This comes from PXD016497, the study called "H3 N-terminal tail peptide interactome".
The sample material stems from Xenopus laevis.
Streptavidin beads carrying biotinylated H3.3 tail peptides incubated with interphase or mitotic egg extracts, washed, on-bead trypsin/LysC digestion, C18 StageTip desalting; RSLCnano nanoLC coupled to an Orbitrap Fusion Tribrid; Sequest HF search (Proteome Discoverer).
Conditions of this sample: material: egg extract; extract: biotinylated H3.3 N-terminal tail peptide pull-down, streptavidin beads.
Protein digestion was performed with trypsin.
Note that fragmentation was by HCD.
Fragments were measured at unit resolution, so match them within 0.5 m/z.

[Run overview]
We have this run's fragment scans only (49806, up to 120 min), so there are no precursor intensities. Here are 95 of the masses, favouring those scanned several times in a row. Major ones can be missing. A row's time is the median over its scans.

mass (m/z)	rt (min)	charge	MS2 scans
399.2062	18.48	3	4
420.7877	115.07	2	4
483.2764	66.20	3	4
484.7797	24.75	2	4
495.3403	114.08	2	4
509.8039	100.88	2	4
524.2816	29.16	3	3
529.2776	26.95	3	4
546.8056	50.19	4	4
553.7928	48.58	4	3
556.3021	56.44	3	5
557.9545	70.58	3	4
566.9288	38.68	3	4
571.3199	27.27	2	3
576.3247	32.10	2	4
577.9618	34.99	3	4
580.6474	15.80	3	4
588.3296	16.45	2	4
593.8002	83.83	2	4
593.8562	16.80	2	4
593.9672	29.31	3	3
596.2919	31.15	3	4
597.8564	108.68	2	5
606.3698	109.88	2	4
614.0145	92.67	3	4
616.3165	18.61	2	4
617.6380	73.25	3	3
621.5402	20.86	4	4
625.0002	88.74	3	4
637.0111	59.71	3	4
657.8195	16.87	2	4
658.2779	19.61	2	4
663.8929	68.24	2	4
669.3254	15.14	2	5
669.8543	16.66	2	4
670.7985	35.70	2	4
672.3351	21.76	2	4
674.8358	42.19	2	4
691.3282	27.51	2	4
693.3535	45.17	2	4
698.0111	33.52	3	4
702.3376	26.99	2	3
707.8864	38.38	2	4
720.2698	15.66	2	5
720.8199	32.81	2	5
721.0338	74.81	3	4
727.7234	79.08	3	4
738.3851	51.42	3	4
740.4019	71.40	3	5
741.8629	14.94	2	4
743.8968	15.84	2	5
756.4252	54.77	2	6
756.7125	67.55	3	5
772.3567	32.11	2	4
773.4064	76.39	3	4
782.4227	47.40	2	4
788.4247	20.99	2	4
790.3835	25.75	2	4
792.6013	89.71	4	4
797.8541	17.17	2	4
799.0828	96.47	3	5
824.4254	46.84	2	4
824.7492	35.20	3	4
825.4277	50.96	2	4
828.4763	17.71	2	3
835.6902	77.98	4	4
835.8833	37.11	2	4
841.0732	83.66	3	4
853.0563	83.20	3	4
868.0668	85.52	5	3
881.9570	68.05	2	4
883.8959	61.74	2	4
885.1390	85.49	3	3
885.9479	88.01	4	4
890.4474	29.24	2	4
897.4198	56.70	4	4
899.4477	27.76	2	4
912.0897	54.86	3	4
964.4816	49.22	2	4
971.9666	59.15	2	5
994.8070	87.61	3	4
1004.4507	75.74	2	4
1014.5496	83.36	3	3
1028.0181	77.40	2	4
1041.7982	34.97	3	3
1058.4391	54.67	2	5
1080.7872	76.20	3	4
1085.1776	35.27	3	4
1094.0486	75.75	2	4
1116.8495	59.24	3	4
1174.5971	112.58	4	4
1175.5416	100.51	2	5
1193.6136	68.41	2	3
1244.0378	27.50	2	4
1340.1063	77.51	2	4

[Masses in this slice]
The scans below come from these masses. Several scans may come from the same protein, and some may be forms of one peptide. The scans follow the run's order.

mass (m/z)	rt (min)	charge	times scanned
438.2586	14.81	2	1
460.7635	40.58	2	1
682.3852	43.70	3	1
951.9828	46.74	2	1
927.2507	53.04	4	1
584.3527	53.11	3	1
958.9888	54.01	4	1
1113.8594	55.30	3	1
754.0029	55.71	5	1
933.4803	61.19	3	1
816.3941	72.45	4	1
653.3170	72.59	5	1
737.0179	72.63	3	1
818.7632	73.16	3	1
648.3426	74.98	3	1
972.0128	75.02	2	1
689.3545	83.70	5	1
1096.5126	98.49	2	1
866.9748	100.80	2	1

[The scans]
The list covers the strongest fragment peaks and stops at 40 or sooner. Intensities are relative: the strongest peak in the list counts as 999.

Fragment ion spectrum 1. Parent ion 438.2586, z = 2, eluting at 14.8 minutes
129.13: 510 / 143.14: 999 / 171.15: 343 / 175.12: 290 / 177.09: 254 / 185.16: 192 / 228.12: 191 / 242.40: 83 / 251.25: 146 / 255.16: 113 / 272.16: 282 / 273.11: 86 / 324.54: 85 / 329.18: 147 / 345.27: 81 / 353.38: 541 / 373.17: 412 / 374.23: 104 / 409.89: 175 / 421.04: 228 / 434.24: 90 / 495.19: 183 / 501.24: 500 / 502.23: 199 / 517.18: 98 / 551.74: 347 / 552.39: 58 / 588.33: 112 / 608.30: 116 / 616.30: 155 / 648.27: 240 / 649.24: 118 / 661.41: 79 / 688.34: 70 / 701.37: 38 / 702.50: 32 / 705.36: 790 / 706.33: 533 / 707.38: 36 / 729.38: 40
Peak annotations: 175.12 y1+ +R | 272.16 y2+ +P | 373.17 y3+ +T | 501.24 y4+ +K | 251.25 y4++ | 648.27 y5+ +F | 705.36 y6+ +G | 353.38 y6++ | 409.89 y7++ +L | 171.15 b2+ +GL | 228.12 b3+ +G | 701.37 b7+ | 255.16 y2-NH3+ | 688.34 y6-NH3+ | 143.14 a2+ | 374.23 y3+ isotope | 502.23 y4+ isotope | 649.24 y5+ isotope
Call: GLGFKTPR
Estimated confidence: 0.99
Close rivals: none in contention
Protein: Small ribosomal subunit protein uS17 (rps11, P41115)

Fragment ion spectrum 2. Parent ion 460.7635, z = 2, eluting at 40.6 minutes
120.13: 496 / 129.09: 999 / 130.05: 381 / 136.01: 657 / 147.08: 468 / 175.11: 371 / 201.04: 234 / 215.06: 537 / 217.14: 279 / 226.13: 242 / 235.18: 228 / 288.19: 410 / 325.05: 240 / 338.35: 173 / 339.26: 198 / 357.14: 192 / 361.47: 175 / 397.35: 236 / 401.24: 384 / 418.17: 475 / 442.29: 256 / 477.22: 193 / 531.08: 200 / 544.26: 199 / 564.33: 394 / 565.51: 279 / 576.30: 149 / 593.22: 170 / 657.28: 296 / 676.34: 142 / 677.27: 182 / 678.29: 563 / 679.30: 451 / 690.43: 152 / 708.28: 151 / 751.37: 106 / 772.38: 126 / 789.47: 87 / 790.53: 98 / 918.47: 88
Peak annotations: 175.11 y1+ +R | 288.19 y2+ +L | 401.24 y3+ +I | 564.33 y4+ +Y | 678.29 y5+ +N | 357.14 b3+ +EIN | 226.13 b2-NH3+ | 215.06 a2+ | 136.01 imm Y
Call: EINYILR
Estimated confidence: 0.90
Close rivals: none in contention
Protein: E3 ubiquitin-protein ligase HUWE1 (LOC108704466, A0A8J1LIZ5)

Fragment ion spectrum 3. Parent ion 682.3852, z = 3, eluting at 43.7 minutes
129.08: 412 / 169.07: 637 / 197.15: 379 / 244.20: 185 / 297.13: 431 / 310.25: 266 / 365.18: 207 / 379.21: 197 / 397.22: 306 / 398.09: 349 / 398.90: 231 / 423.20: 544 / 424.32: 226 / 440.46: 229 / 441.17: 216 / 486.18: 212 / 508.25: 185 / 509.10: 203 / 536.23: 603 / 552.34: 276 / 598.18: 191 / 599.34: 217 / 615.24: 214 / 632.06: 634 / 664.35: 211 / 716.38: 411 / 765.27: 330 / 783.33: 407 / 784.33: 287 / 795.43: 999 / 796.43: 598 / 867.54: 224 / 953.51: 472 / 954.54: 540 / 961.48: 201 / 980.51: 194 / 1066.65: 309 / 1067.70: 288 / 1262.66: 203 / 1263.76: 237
Peak annotations: 244.20 y2+ +PK | 486.18 y4+ +NK | 599.34 y5+ +L | 795.43 y7+ +PV | 953.51 y9+ +SA | 1066.65 y10+ +L | 1262.66 y12+ +PV | 632.06 y12++ | 716.38 y14++ +PA | 615.24 b6+ | 783.33 b8+ +PA | 129.08 y1-H2O+ | 169.07 b2-NH3+ | 297.13 b3-NH3+ | 598.18 b6-NH3+ | 765.27 b8-H2O+ | 961.48 b10-H2O+ | 796.43 y7+ isotope
Call: QGQETAPAPVLSAPVLNKPK
Estimated confidence: 0.90
Close rivals: none in contention
Protein: Microtubule-associated protein RP/EB family member 1 (mapre1.S, Q8UW77)

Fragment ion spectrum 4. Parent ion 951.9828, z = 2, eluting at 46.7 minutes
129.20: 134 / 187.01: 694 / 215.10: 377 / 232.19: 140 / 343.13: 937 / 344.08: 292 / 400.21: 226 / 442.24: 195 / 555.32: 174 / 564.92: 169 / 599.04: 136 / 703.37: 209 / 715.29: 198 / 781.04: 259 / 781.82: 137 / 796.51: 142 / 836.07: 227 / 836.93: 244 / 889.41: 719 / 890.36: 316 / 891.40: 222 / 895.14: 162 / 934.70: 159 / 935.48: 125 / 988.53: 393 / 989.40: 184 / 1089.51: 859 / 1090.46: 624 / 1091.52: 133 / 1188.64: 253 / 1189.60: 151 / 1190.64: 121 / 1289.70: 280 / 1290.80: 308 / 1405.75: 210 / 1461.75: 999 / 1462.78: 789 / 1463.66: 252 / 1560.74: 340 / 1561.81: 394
Peak annotations: 703.37 y6+ | 889.41 y8+ +GE | 988.53 y9+ +V | 1089.51 y10+ +T | 1188.64 y11+ +V | 1289.70 y12+ +T | 1461.75 y14+ +GD | 1560.74 y15+ +V | 781.04 y15++ | 215.10 b2+ +DV | 343.13 b3+ +Q | 442.24 b4+ +V | 715.29 b7+ +GDT | 836.07 y16-H2O++ | 187.01 a2+ | 890.36 y8+ isotope | 989.40 y9+ isotope | 1090.46 y10+ isotope | 1189.60 y11+ isotope | 1462.78 y14+ isotope | 1561.81 y15+ isotope
Call: DVQVGDTVTVGECRPLSK
Estimated confidence: 0.99
Close rivals: none in contention
Protein: Small ribosomal subunit protein uS17 (rps11, P41115)

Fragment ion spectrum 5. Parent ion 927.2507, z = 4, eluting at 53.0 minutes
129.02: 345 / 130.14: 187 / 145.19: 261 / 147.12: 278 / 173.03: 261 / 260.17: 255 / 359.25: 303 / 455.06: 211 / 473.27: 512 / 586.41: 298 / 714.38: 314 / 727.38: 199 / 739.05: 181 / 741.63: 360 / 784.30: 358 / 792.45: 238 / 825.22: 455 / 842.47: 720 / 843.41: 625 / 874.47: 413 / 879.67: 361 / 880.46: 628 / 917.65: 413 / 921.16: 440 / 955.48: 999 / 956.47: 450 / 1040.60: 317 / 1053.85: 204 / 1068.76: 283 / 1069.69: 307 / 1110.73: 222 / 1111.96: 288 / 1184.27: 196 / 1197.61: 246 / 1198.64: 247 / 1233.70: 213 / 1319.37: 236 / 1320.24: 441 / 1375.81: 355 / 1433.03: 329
Peak annotations: 147.12 y1+ +K | 260.17 y2+ +L | 359.25 y3+ +V | 586.41 y5+ +IN | 714.38 y6+ +Q | 842.47 y7+ +Q | 1068.76 y9+ +LI | 1197.61 y10+ +E | 173.03 b2+ +TA | 1053.85 b22++ | 784.30 b24+++ +DE | 1319.37 b27++ +SAE | 1375.81 b28++ +L | 917.65 b28+++ | 1040.60 b31+++ +IQQ | 129.02 y1-H2O+ | 145.19 a2+ | 473.27 y4+ or b5+ | 880.46 y25+++ or b9-NH3+ | 955.48 y8+ or b29+++
Call: TAVSNKPAQGIGKKPATVGNGEDESAELIQQINVLK selected as M+1
Estimated confidence: 0.70
Close rivals: TAVSNKPAQGIGKKPATVGN[Deamidated]GEDESAELIQQINVLK, probability 0.15
Protein: Microtubule-associated protein RP/EB family member 1 (mapre1.S, Q8UW77)

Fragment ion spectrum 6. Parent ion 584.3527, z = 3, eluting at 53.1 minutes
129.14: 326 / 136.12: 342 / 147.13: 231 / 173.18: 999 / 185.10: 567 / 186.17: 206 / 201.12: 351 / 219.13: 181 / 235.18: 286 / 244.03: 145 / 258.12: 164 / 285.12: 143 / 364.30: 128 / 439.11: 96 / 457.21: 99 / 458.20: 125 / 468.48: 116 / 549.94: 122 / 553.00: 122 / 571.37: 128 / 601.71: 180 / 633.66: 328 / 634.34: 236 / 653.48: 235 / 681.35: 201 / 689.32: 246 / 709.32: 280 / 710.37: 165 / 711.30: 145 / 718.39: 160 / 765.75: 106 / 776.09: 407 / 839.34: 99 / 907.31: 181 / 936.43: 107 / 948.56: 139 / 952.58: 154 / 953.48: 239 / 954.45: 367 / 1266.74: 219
Peak annotations: 147.13 y1+ +K | 458.20 y4+ +VVL | 571.37 y5+ +I | 364.30 y7++ +GV | 549.94 y11++ | 1266.74 y13+ +PA | 633.66 y13++ | 776.09 y16++ +GVQ | 201.12 b2+ +TV | 258.12 b3+ +G | 839.34 b9+ | 129.14 y1-H2O+ | 173.18 a2+ | 457.21 y9++ or a5+ | 653.48 y6-NH3+ or b7+
Call: TVGVQPAADGKGVIVVLK
Estimated confidence: 0.99
Close rivals: none in contention
Protein: Large ribosomal subunit protein eL28 (rpl28.S, Q66KV6)

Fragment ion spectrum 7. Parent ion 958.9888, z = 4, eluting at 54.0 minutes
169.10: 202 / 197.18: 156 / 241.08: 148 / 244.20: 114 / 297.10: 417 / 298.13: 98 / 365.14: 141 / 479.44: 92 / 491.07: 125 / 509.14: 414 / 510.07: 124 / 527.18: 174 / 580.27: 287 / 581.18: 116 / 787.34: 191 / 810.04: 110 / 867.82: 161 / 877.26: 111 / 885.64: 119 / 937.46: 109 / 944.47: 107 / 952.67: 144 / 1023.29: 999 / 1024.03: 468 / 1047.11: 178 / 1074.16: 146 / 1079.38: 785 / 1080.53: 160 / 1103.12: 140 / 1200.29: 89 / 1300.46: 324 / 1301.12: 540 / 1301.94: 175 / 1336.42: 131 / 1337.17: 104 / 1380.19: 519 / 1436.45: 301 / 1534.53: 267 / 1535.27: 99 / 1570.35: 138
Peak annotations: 1301.12 y26++ | 867.82 y26+++ | 1336.42 y27++ +A | 1380.19 y28++ +S | 1436.45 y29++ +L | 1534.53 y31++ +PV | 1023.29 y31+++ | 1047.11 y32+++ +A | 1079.38 y33+++ +P | 1103.12 y34+++ +A | 169.10 b2+ +[Gln->pyro-Glu]-QG | 297.10 b3+ +Q | 527.18 b5+ +ET | 937.46 y10-NH3+ | 509.14 b5-H2O+ | 580.27 b6-H2O+ | 944.47 b10-H2O+ | 510.07 b5-H2O+ isotope | 581.18 b6-H2O+ isotope
Call: [Gln->pyro-Glu]-QGQETAPAPVLSAPVLNKPKKPLGSGNTDDSFAGGSEGK
Estimated confidence: 0.90
Close rivals: none in contention
Protein: Microtubule-associated protein RP/EB family member 1 (mapre1.S, Q8UW77)

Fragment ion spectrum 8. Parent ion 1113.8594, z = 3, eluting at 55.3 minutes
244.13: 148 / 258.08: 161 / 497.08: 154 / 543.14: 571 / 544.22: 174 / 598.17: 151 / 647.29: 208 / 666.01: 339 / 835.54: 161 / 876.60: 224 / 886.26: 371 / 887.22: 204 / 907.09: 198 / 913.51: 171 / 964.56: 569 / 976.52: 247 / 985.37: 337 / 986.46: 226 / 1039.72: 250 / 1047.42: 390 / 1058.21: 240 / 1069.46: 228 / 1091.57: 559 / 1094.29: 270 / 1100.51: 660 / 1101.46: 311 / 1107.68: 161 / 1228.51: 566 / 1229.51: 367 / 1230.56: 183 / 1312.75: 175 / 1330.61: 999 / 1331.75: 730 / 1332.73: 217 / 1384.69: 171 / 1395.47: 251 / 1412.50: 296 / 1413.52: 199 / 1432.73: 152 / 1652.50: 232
Peak annotations: 647.29 y6+ | 976.52 y9+ +TEV | 1047.42 y10+ +A | 1330.61 y13+ +PSV | 666.01 y13++ | 964.56 y19++ | 543.14 b4+ | 886.26 b7+ +PMD | 985.37 b8+ +V | 1100.51 b9+ +D | 1228.51 b10+ +Q | 1412.50 b12+ +PS | 907.09 y18-H2O++ | 1395.47 b12-NH3+ | 258.08 a2+ or y2-H2O+ | 544.22 b4+ isotope | 887.22 b7+ isotope | 986.46 b8+ isotope | 1101.46 b9+ isotope | 1229.51 b10+ isotope | 1331.75 y13+ isotope | 1413.52 b12+ isotope
Call: REEQPMDVDQPSPAAQETPSVATEVTQAAEK
Estimated confidence: 0.90
Close rivals: none in contention
Protein: E3 ubiquitin-protein ligase HUWE1 (LOC108704466, A0A8J1LIZ5)

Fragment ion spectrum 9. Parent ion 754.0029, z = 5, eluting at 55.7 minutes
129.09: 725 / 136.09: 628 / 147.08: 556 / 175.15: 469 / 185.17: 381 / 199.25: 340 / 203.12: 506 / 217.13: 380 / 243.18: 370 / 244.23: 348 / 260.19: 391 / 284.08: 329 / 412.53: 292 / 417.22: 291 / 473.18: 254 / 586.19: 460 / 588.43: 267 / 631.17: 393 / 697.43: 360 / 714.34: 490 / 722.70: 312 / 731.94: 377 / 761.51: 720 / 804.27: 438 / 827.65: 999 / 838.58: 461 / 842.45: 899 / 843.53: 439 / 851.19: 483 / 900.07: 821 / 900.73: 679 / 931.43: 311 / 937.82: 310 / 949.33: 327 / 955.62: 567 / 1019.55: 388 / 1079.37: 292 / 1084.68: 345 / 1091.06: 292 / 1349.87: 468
Peak annotations: 147.08 y1+ +K | 260.19 y2+ +L | 473.18 y4+ +NV | 586.19 y5+ +I | 714.34 y6+ +Q | 842.45 y7+ +Q | 955.62 y8+ +I | 203.12 b2+ +TT | 631.17 b6+ | 1019.55 b21++ | 761.51 b23+++ +ED | 1349.87 b27++ | 900.07 b27+++ | 129.09 y1-H2O+ | 284.08 b3-H2O+ | 175.15 a2+ | 1079.37 y20++ or b11-H2O+ | 843.53 y7+ isotope
Call: TTVSNKPAQGISKKPATVGN[Deamidated]GEDESAELIQQINVLK
Estimated confidence: 0.55
Close rivals: TTVSN[Deamidated]KPAQGISKKPATVGNGEDESAELIQQINVLK, probability 0.05; TTVSNKPAQ[Deamidated]GISKKPATVGNGEDESAELIQQINVLK, probability 0.05
The site of the modification is ambiguous.
Protein: a variant or close relative of Microtubule-associated protein RP/EB family member 1 (mapre1.S, Q8UW77), if the peptide is right

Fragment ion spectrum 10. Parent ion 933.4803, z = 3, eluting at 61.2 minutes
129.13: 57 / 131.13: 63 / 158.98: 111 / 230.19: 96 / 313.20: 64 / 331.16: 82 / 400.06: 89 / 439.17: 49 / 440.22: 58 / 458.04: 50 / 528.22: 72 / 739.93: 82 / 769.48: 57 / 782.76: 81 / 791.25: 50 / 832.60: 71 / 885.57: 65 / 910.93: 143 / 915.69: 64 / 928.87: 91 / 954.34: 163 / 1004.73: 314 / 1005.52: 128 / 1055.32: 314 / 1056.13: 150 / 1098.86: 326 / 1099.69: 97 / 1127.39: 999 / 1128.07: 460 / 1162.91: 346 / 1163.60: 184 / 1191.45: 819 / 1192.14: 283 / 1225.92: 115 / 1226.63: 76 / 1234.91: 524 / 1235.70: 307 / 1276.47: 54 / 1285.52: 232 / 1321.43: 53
Peak annotations: 1163.60 y9+ | 782.76 y14++ | 832.60 y15++ +V | 910.93 y17++ +GV | 954.34 y18++ +S | 1055.32 y20++ +TT | 1098.86 y21++ +S | 1127.39 y22++ +G | 1162.91 y23++ +A | 1191.45 y24++ +G | 1234.91 y25++ +S | 1285.52 y26++ +T | 158.98 b2+ +SA | 230.19 b3+ +A | 331.16 b4+ +T | 791.25 b10+ | 1225.92 y25-H2O++ | 313.20 b4-H2O+ | 400.06 b5-H2O+ | 528.22 b7-H2O+ | 131.13 a2+ | 1004.73 y19++ or b23++
Call: SAATSGAGSTTSGVVSGSLGSREINYILR
Estimated confidence: 0.99
Close rivals: none in contention
Protein: E3 ubiquitin-protein ligase HUWE1 (LOC108704466, A0A8J1LIZ5)

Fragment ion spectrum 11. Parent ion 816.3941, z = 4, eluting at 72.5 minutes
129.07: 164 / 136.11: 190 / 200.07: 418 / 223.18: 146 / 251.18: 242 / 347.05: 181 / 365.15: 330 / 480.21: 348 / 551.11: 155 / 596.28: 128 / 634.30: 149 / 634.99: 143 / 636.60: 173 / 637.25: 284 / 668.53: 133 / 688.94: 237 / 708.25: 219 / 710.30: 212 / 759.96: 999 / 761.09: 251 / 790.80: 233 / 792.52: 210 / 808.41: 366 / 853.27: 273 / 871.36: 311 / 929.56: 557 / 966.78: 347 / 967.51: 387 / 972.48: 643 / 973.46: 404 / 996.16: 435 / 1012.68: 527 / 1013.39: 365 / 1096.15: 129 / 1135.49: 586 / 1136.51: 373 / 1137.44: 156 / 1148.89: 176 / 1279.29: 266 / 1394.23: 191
Peak annotations: 480.21 y4+ | 708.25 y6+ +LD | 871.36 y7+ +Y | 972.48 y8+ +T | 1135.49 y9+ +Y | 637.25 y10++ +H | 1148.89 y19++ | 966.78 y24+++ | 1012.68 y25+++ +H | 365.15 b3+ +NIH | 967.51 b8+ | 996.16 b17++ | 710.30 b18+++ +H | 347.05 b3-H2O+ | 808.41 b14-H2O++ | 200.07 a2+ | 136.11 imm Y | 973.46 y8+ isotope | 1136.51 y9+ isotope
Call: NIHLDNPYDINRAPDELHYTYLDTFGR
Estimated confidence: 0.90
Close rivals: none in contention
Protein: Dolichyl-diphosphooligosaccharide--protein glycosyltransferase subunit 1 (rpn1.S, Q7ZX69)

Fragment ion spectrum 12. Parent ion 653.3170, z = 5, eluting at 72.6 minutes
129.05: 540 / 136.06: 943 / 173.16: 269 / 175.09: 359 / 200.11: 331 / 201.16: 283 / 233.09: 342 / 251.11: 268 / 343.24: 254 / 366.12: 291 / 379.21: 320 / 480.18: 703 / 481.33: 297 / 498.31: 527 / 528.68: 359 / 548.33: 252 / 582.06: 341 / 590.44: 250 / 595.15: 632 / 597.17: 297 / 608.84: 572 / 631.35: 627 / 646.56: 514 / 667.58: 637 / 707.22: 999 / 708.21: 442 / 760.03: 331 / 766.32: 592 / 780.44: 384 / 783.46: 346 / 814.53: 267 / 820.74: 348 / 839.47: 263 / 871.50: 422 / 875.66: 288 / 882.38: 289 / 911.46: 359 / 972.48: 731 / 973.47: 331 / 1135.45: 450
Same neutral mass as scan 11, in a different charge state and at about the same time. Shared peaks include scan 11's y4+, y7+, y8+ and y9+.
Peak annotations: 175.09 y1+ +R | 379.21 y3+ +FG | 480.18 y4+ +T | 595.15 y5+ +D | 871.50 y7+ +YL | 972.48 y8+ +T | 1135.45 y9+ +Y | 766.32 y19+++ | 707.22 b6+ | 200.11 a2+ | 136.06 imm Y | 481.33 y4+ isotope | 973.47 y8+ isotope
Call: NIHLDNPYDINRAPDELHYTYLDTFGR
Estimated confidence: 0.90
Close rivals: none in contention
Protein: Dolichyl-diphosphooligosaccharide--protein glycosyltransferase subunit 1 (rpn1.S, Q7ZX69)

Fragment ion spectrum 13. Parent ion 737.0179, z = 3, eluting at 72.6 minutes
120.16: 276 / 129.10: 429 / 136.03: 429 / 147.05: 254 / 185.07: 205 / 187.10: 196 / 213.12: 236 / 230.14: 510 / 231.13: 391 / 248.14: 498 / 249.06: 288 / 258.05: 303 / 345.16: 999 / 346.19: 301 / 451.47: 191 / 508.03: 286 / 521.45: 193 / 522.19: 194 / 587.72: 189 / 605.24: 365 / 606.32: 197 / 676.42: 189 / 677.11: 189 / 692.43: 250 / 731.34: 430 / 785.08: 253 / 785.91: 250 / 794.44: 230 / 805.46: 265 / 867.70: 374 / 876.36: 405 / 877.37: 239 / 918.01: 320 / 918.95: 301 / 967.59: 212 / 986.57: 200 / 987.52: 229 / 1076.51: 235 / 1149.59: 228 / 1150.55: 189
Peak annotations: 147.05 y1+ +K | 248.14 y2+ +T | 345.16 y3+ +P | 605.24 y5+ +PY | 986.57 y8+ +FFS | 1149.59 y9+ +Y | 867.70 y14++ | 918.01 y15++ +T | 967.59 y16++ +V | 129.10 y1-H2O+ | 230.14 y2-H2O+ | 258.05 b2-H2O+ | 522.19 b9-NH3++ or b9-H2O++ | 692.43 y6+ or y11-NH3++ | 731.34 prec-H2O+++ | 120.16 imm F | 136.03 imm Y | 1150.55 y9+ isotope
Call: QFVTFEGNHYFFSPYPTK
Estimated confidence: 0.99
Close rivals: none in contention
Protein: Dolichyl-diphosphooligosaccharide--protein glycosyltransferase subunit 1 (rpn1.S, Q7ZX69)

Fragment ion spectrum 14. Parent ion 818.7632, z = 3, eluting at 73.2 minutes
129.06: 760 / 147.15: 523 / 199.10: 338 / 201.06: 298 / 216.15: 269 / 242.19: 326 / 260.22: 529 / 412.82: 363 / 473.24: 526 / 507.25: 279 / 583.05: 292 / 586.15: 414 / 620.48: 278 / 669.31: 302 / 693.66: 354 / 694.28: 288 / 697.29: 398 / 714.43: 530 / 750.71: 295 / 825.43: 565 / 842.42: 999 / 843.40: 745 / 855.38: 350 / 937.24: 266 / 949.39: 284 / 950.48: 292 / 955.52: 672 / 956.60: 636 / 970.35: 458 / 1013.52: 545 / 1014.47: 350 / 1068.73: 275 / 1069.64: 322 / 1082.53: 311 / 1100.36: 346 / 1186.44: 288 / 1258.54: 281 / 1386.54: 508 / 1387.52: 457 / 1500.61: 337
Peak annotations: 147.15 y1+ +K | 260.22 y2+ +L | 473.24 y4+ +NV | 586.15 y5+ +I | 714.43 y6+ +Q | 842.42 y7+ +Q | 955.52 y8+ +I | 1068.73 y9+ +L | 669.31 b7+ | 855.38 b9+ +GE | 970.35 b10+ +D | 1186.44 b12+ +ES | 1386.54 b14+ +AE | 693.66 b14++ | 750.71 b15++ +L | 129.06 y1-H2O+ | 242.19 y2-H2O+ | 825.43 y7-NH3+ | 620.48 b13-H2O++ | 1387.52 b14+ isotope
Call: KPATVGN[Deamidated]GEDESAELIQQINVLK
Estimated confidence: 0.85
Close rivals: none in contention
Protein: Microtubule-associated protein RP/EB family member 1 (mapre1.S, Q8UW77)

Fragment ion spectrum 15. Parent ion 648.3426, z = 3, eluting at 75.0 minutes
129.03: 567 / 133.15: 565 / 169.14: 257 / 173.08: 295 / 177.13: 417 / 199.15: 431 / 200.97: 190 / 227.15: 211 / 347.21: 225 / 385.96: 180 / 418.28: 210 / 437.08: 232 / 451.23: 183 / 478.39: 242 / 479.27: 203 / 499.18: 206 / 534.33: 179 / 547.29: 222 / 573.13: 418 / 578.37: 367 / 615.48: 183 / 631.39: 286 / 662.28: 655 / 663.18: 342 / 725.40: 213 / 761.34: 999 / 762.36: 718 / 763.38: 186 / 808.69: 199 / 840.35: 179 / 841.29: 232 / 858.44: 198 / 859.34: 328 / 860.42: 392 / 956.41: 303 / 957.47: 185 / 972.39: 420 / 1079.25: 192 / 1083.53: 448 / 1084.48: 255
Peak annotations: 347.21 y3+ +TVK | 547.29 y5+ +SL | 662.28 y6+ +D | 761.34 y7+ +V | 860.42 y8+ +V | 859.34 y15++ | 573.13 y15+++ | 227.15 b2+ +LI | 578.37 b5+ +DHV | 725.40 b6+ +F | 840.35 b7+ +D | 478.39 b8++ +D | 1083.53 b9+ +Q | 129.03 y1-H2O+ | 199.15 a2+ | 451.23 a4+ | 663.18 y6+ isotope | 1084.48 b9+ isotope
Call: LIDHVFDDQVVDSLTVK
Estimated confidence: 0.99
Close rivals: none in contention
Protein: Dolichyl-diphosphooligosaccharide--protein glycosyltransferase subunit 1 (rpn1.S, Q7ZX69)

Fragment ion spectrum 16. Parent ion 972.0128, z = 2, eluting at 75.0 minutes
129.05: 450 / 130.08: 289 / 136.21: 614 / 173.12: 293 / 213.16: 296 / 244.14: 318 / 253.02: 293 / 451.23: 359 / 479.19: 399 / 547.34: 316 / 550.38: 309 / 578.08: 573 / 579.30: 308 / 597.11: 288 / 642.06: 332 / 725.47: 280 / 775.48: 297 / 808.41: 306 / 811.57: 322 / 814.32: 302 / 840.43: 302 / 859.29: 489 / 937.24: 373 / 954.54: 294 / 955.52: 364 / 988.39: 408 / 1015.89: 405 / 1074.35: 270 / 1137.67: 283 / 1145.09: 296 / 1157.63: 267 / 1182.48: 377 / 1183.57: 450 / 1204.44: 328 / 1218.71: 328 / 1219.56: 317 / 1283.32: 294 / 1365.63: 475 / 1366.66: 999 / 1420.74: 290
Same neutral mass as scan 15, in a different charge state and at about the same time. Shared peaks include scan 15's b5+, b6+, b7+, y5+ and y15++.
Peak annotations: 547.34 y5+ | 988.39 y9+ | 1218.71 y11+ +DD | 1365.63 y12+ +F | 859.29 y15++ +DHV | 479.19 b4+ | 578.08 b5+ +V | 725.47 b6+ +F | 840.43 b7+ +D | 955.52 b8+ +D | 1182.48 b10+ +QV | 129.05 y1-H2O+ | 451.23 a4+ | 1219.56 y11+ isotope
Call: LIDHVFDDQVVDSLTVK
Estimated confidence: 0.99
Close rivals: none in contention
Protein: Dolichyl-diphosphooligosaccharide--protein glycosyltransferase subunit 1 (rpn1.S, Q7ZX69)

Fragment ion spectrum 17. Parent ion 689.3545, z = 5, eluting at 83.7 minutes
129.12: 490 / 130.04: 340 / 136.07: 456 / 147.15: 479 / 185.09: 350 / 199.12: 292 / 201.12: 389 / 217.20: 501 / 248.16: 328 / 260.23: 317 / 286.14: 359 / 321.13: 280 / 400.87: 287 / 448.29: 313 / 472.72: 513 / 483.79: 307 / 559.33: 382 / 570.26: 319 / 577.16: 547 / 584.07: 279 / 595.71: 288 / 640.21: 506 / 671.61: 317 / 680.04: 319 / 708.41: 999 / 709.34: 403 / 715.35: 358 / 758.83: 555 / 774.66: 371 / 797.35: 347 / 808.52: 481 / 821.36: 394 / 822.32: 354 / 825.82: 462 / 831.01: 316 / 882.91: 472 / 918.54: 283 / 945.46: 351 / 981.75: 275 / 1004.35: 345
Peak annotations: 147.15 y1+ +K | 248.16 y2+ +T | 448.29 y4+ +SL | 577.16 y5+ +E | 708.41 y6+ +M | 821.36 y7+ +I | 201.12 b2+ +LS | 584.07 b10++ | 882.91 b15++ | 129.12 y1-H2O+ | 260.23 a3+ | 136.07 imm Y | 709.34 y6+ isotope
Call: LSSNTLHYIHIEQLDKISESPSEIMESLTK
Estimated confidence: 0.90
Close rivals: none in contention
Protein: E3 ubiquitin-protein ligase HUWE1 (LOC108704466, A0A8J1LIZ5)

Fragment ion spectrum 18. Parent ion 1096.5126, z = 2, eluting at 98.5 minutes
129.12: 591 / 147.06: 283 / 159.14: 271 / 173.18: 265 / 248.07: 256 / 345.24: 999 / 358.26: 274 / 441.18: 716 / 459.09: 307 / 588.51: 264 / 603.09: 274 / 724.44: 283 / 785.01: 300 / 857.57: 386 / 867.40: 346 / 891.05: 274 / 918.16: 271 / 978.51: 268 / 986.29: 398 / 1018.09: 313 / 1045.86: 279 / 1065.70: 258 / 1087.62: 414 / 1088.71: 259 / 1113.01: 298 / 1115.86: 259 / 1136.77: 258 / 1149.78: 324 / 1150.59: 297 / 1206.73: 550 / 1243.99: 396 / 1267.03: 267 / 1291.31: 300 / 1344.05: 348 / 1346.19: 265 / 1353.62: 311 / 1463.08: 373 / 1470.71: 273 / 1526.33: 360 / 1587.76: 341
Against scan 13, this peptide measures about 17.02 Da lighter. Recurring here: that scan's y1+, y2+, y3+, y8+, y9+, y14++ and y15++.
Peak annotations: 147.06 y1+ +K | 248.07 y2+ +T | 345.24 y3+ +P | 986.29 y8+ | 1149.78 y9+ +Y | 867.40 y14++ | 918.16 y15++ +T | 358.26 b3+ +[Gln->pyro-Glu]-QFV | 459.09 b4+ +T | 1206.73 b10+ | 1353.62 b11+ +F | 1587.76 b13+ +FS | 129.12 y1-H2O+ | 441.18 b4-H2O+ | 588.51 b5-H2O+ or y5-NH3+ | 1087.62 prec-H2O++ | 1150.59 y9+ isotope
Call: [Gln->pyro-Glu]-QFVTFEGNHYFFSPYPTK
Estimated confidence: 0.99
Close rivals: none in contention
Protein: Dolichyl-diphosphooligosaccharide--protein glycosyltransferase subunit 1 (rpn1.S, Q7ZX69)

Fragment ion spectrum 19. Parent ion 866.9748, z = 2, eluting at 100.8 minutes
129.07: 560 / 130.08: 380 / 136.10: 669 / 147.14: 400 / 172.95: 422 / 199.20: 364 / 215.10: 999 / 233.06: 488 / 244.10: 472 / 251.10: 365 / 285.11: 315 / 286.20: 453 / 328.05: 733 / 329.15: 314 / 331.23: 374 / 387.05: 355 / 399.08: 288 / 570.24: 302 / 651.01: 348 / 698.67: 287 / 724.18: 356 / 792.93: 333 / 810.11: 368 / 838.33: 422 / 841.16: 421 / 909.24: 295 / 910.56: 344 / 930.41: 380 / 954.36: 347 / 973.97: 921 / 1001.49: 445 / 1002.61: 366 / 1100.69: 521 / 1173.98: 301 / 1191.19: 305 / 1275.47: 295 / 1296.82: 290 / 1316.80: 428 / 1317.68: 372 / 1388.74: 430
Peak annotations: 147.14 y1+ +K | 331.23 y3+ +LA | 1001.49 y9+ | 1100.69 y10+ +V | 1316.80 y12+ +TD | 233.06 b2+ +MT | 129.07 y1-H2O+ | 215.10 b2-H2O+ | 399.08 b4-H2O+ | 1317.68 y12+ isotope
Call: MTLATDVTLDDLILAK
Estimated confidence: 0.90
Close rivals: none in contention
Protein: 26S proteasome regulatory subunit 4 (XELAEV_18039531mg, A0A974C7R6)

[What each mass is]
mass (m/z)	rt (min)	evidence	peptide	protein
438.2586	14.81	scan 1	GLGFKTPR	rps11
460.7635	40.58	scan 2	EINYILR	E3 ubiquitin-protein ligase HUWE1 (A0A8J1LIZ5)
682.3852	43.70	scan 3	QGQETAPAPVLSAPVLNKPK	mapre1.S
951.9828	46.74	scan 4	DVQVGDTVTVGECRPLSK	rps11
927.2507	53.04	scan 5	TAVSNKPAQGIGKKPATVGNGEDESAELIQQINVLK selected as M+1 (modification uncertain)	mapre1.S
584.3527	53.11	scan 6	TVGVQPAADGKGVIVVLK	rpl28.S
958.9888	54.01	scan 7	[Gln->pyro-Glu]-QGQETAPAPVLSAPVLNKPKKPLGSGNTDDSFAGGSEGK	mapre1.S
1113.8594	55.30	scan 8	REEQPMDVDQPSPAAQETPSVATEVTQAAEK	E3 ubiquitin-protein ligase HUWE1 (A0A8J1LIZ5)
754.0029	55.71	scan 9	TTVSNKPAQGISKKPATVGN[Deamidated]GEDESAELIQQINVLK (uncertain)	a variant or close relative of mapre1.S, if the peptide is right
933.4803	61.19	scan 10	SAATSGAGSTTSGVVSGSLGSREINYILR	E3 ubiquitin-protein ligase HUWE1 (A0A8J1LIZ5)
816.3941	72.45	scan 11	NIHLDNPYDINRAPDELHYTYLDTFGR	rpn1.S
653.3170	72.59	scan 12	NIHLDNPYDINRAPDELHYTYLDTFGR	rpn1.S
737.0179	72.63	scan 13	QFVTFEGNHYFFSPYPTK	rpn1.S
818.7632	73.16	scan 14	KPATVGN[Deamidated]GEDESAELIQQINVLK	mapre1.S
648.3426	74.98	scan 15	LIDHVFDDQVVDSLTVK	rpn1.S
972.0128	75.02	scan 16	LIDHVFDDQVVDSLTVK	rpn1.S
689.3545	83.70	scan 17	LSSNTLHYIHIEQLDKISESPSEIMESLTK	E3 ubiquitin-protein ligase HUWE1 (A0A8J1LIZ5)
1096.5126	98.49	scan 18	[Gln->pyro-Glu]-QFVTFEGNHYFFSPYPTK	rpn1.S
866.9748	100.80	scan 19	MTLATDVTLDDLILAK	26S proteasome regulatory subunit 4 (A0A974C7R6)

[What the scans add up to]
- Scans 1 and 4: 2 peptides of Small ribosomal subunit protein uS17 (rps11, P41115). These scans cover residues 41-48 and 119-136 of its 158 residues.
- Scans 2, 8, 10 and 17: 4 peptides of E3 ubiquitin-protein ligase HUWE1 (LOC108704466, A0A8J1LIZ5). These scans cover residues 216-245, 1889-1917 and 3820-3850 of its 4389 residues.
- Scans 3, 5, 7 and 14: 4 peptides of Microtubule-associated protein RP/EB family member 1 (mapre1.S, Q8UW77). These scans cover residues 131-169 and 196-231 of its 295 residues. Scan 9 may belong here too.
- Scans 11, 12, 13, 15, 16 and 18: 3 peptides of Dolichyl-diphosphooligosaccharide--protein glycosyltransferase subunit 1 (rpn1.S, Q7ZX69). These scans cover residues 140-157, 343-359 and 368-394 of its 595 residues.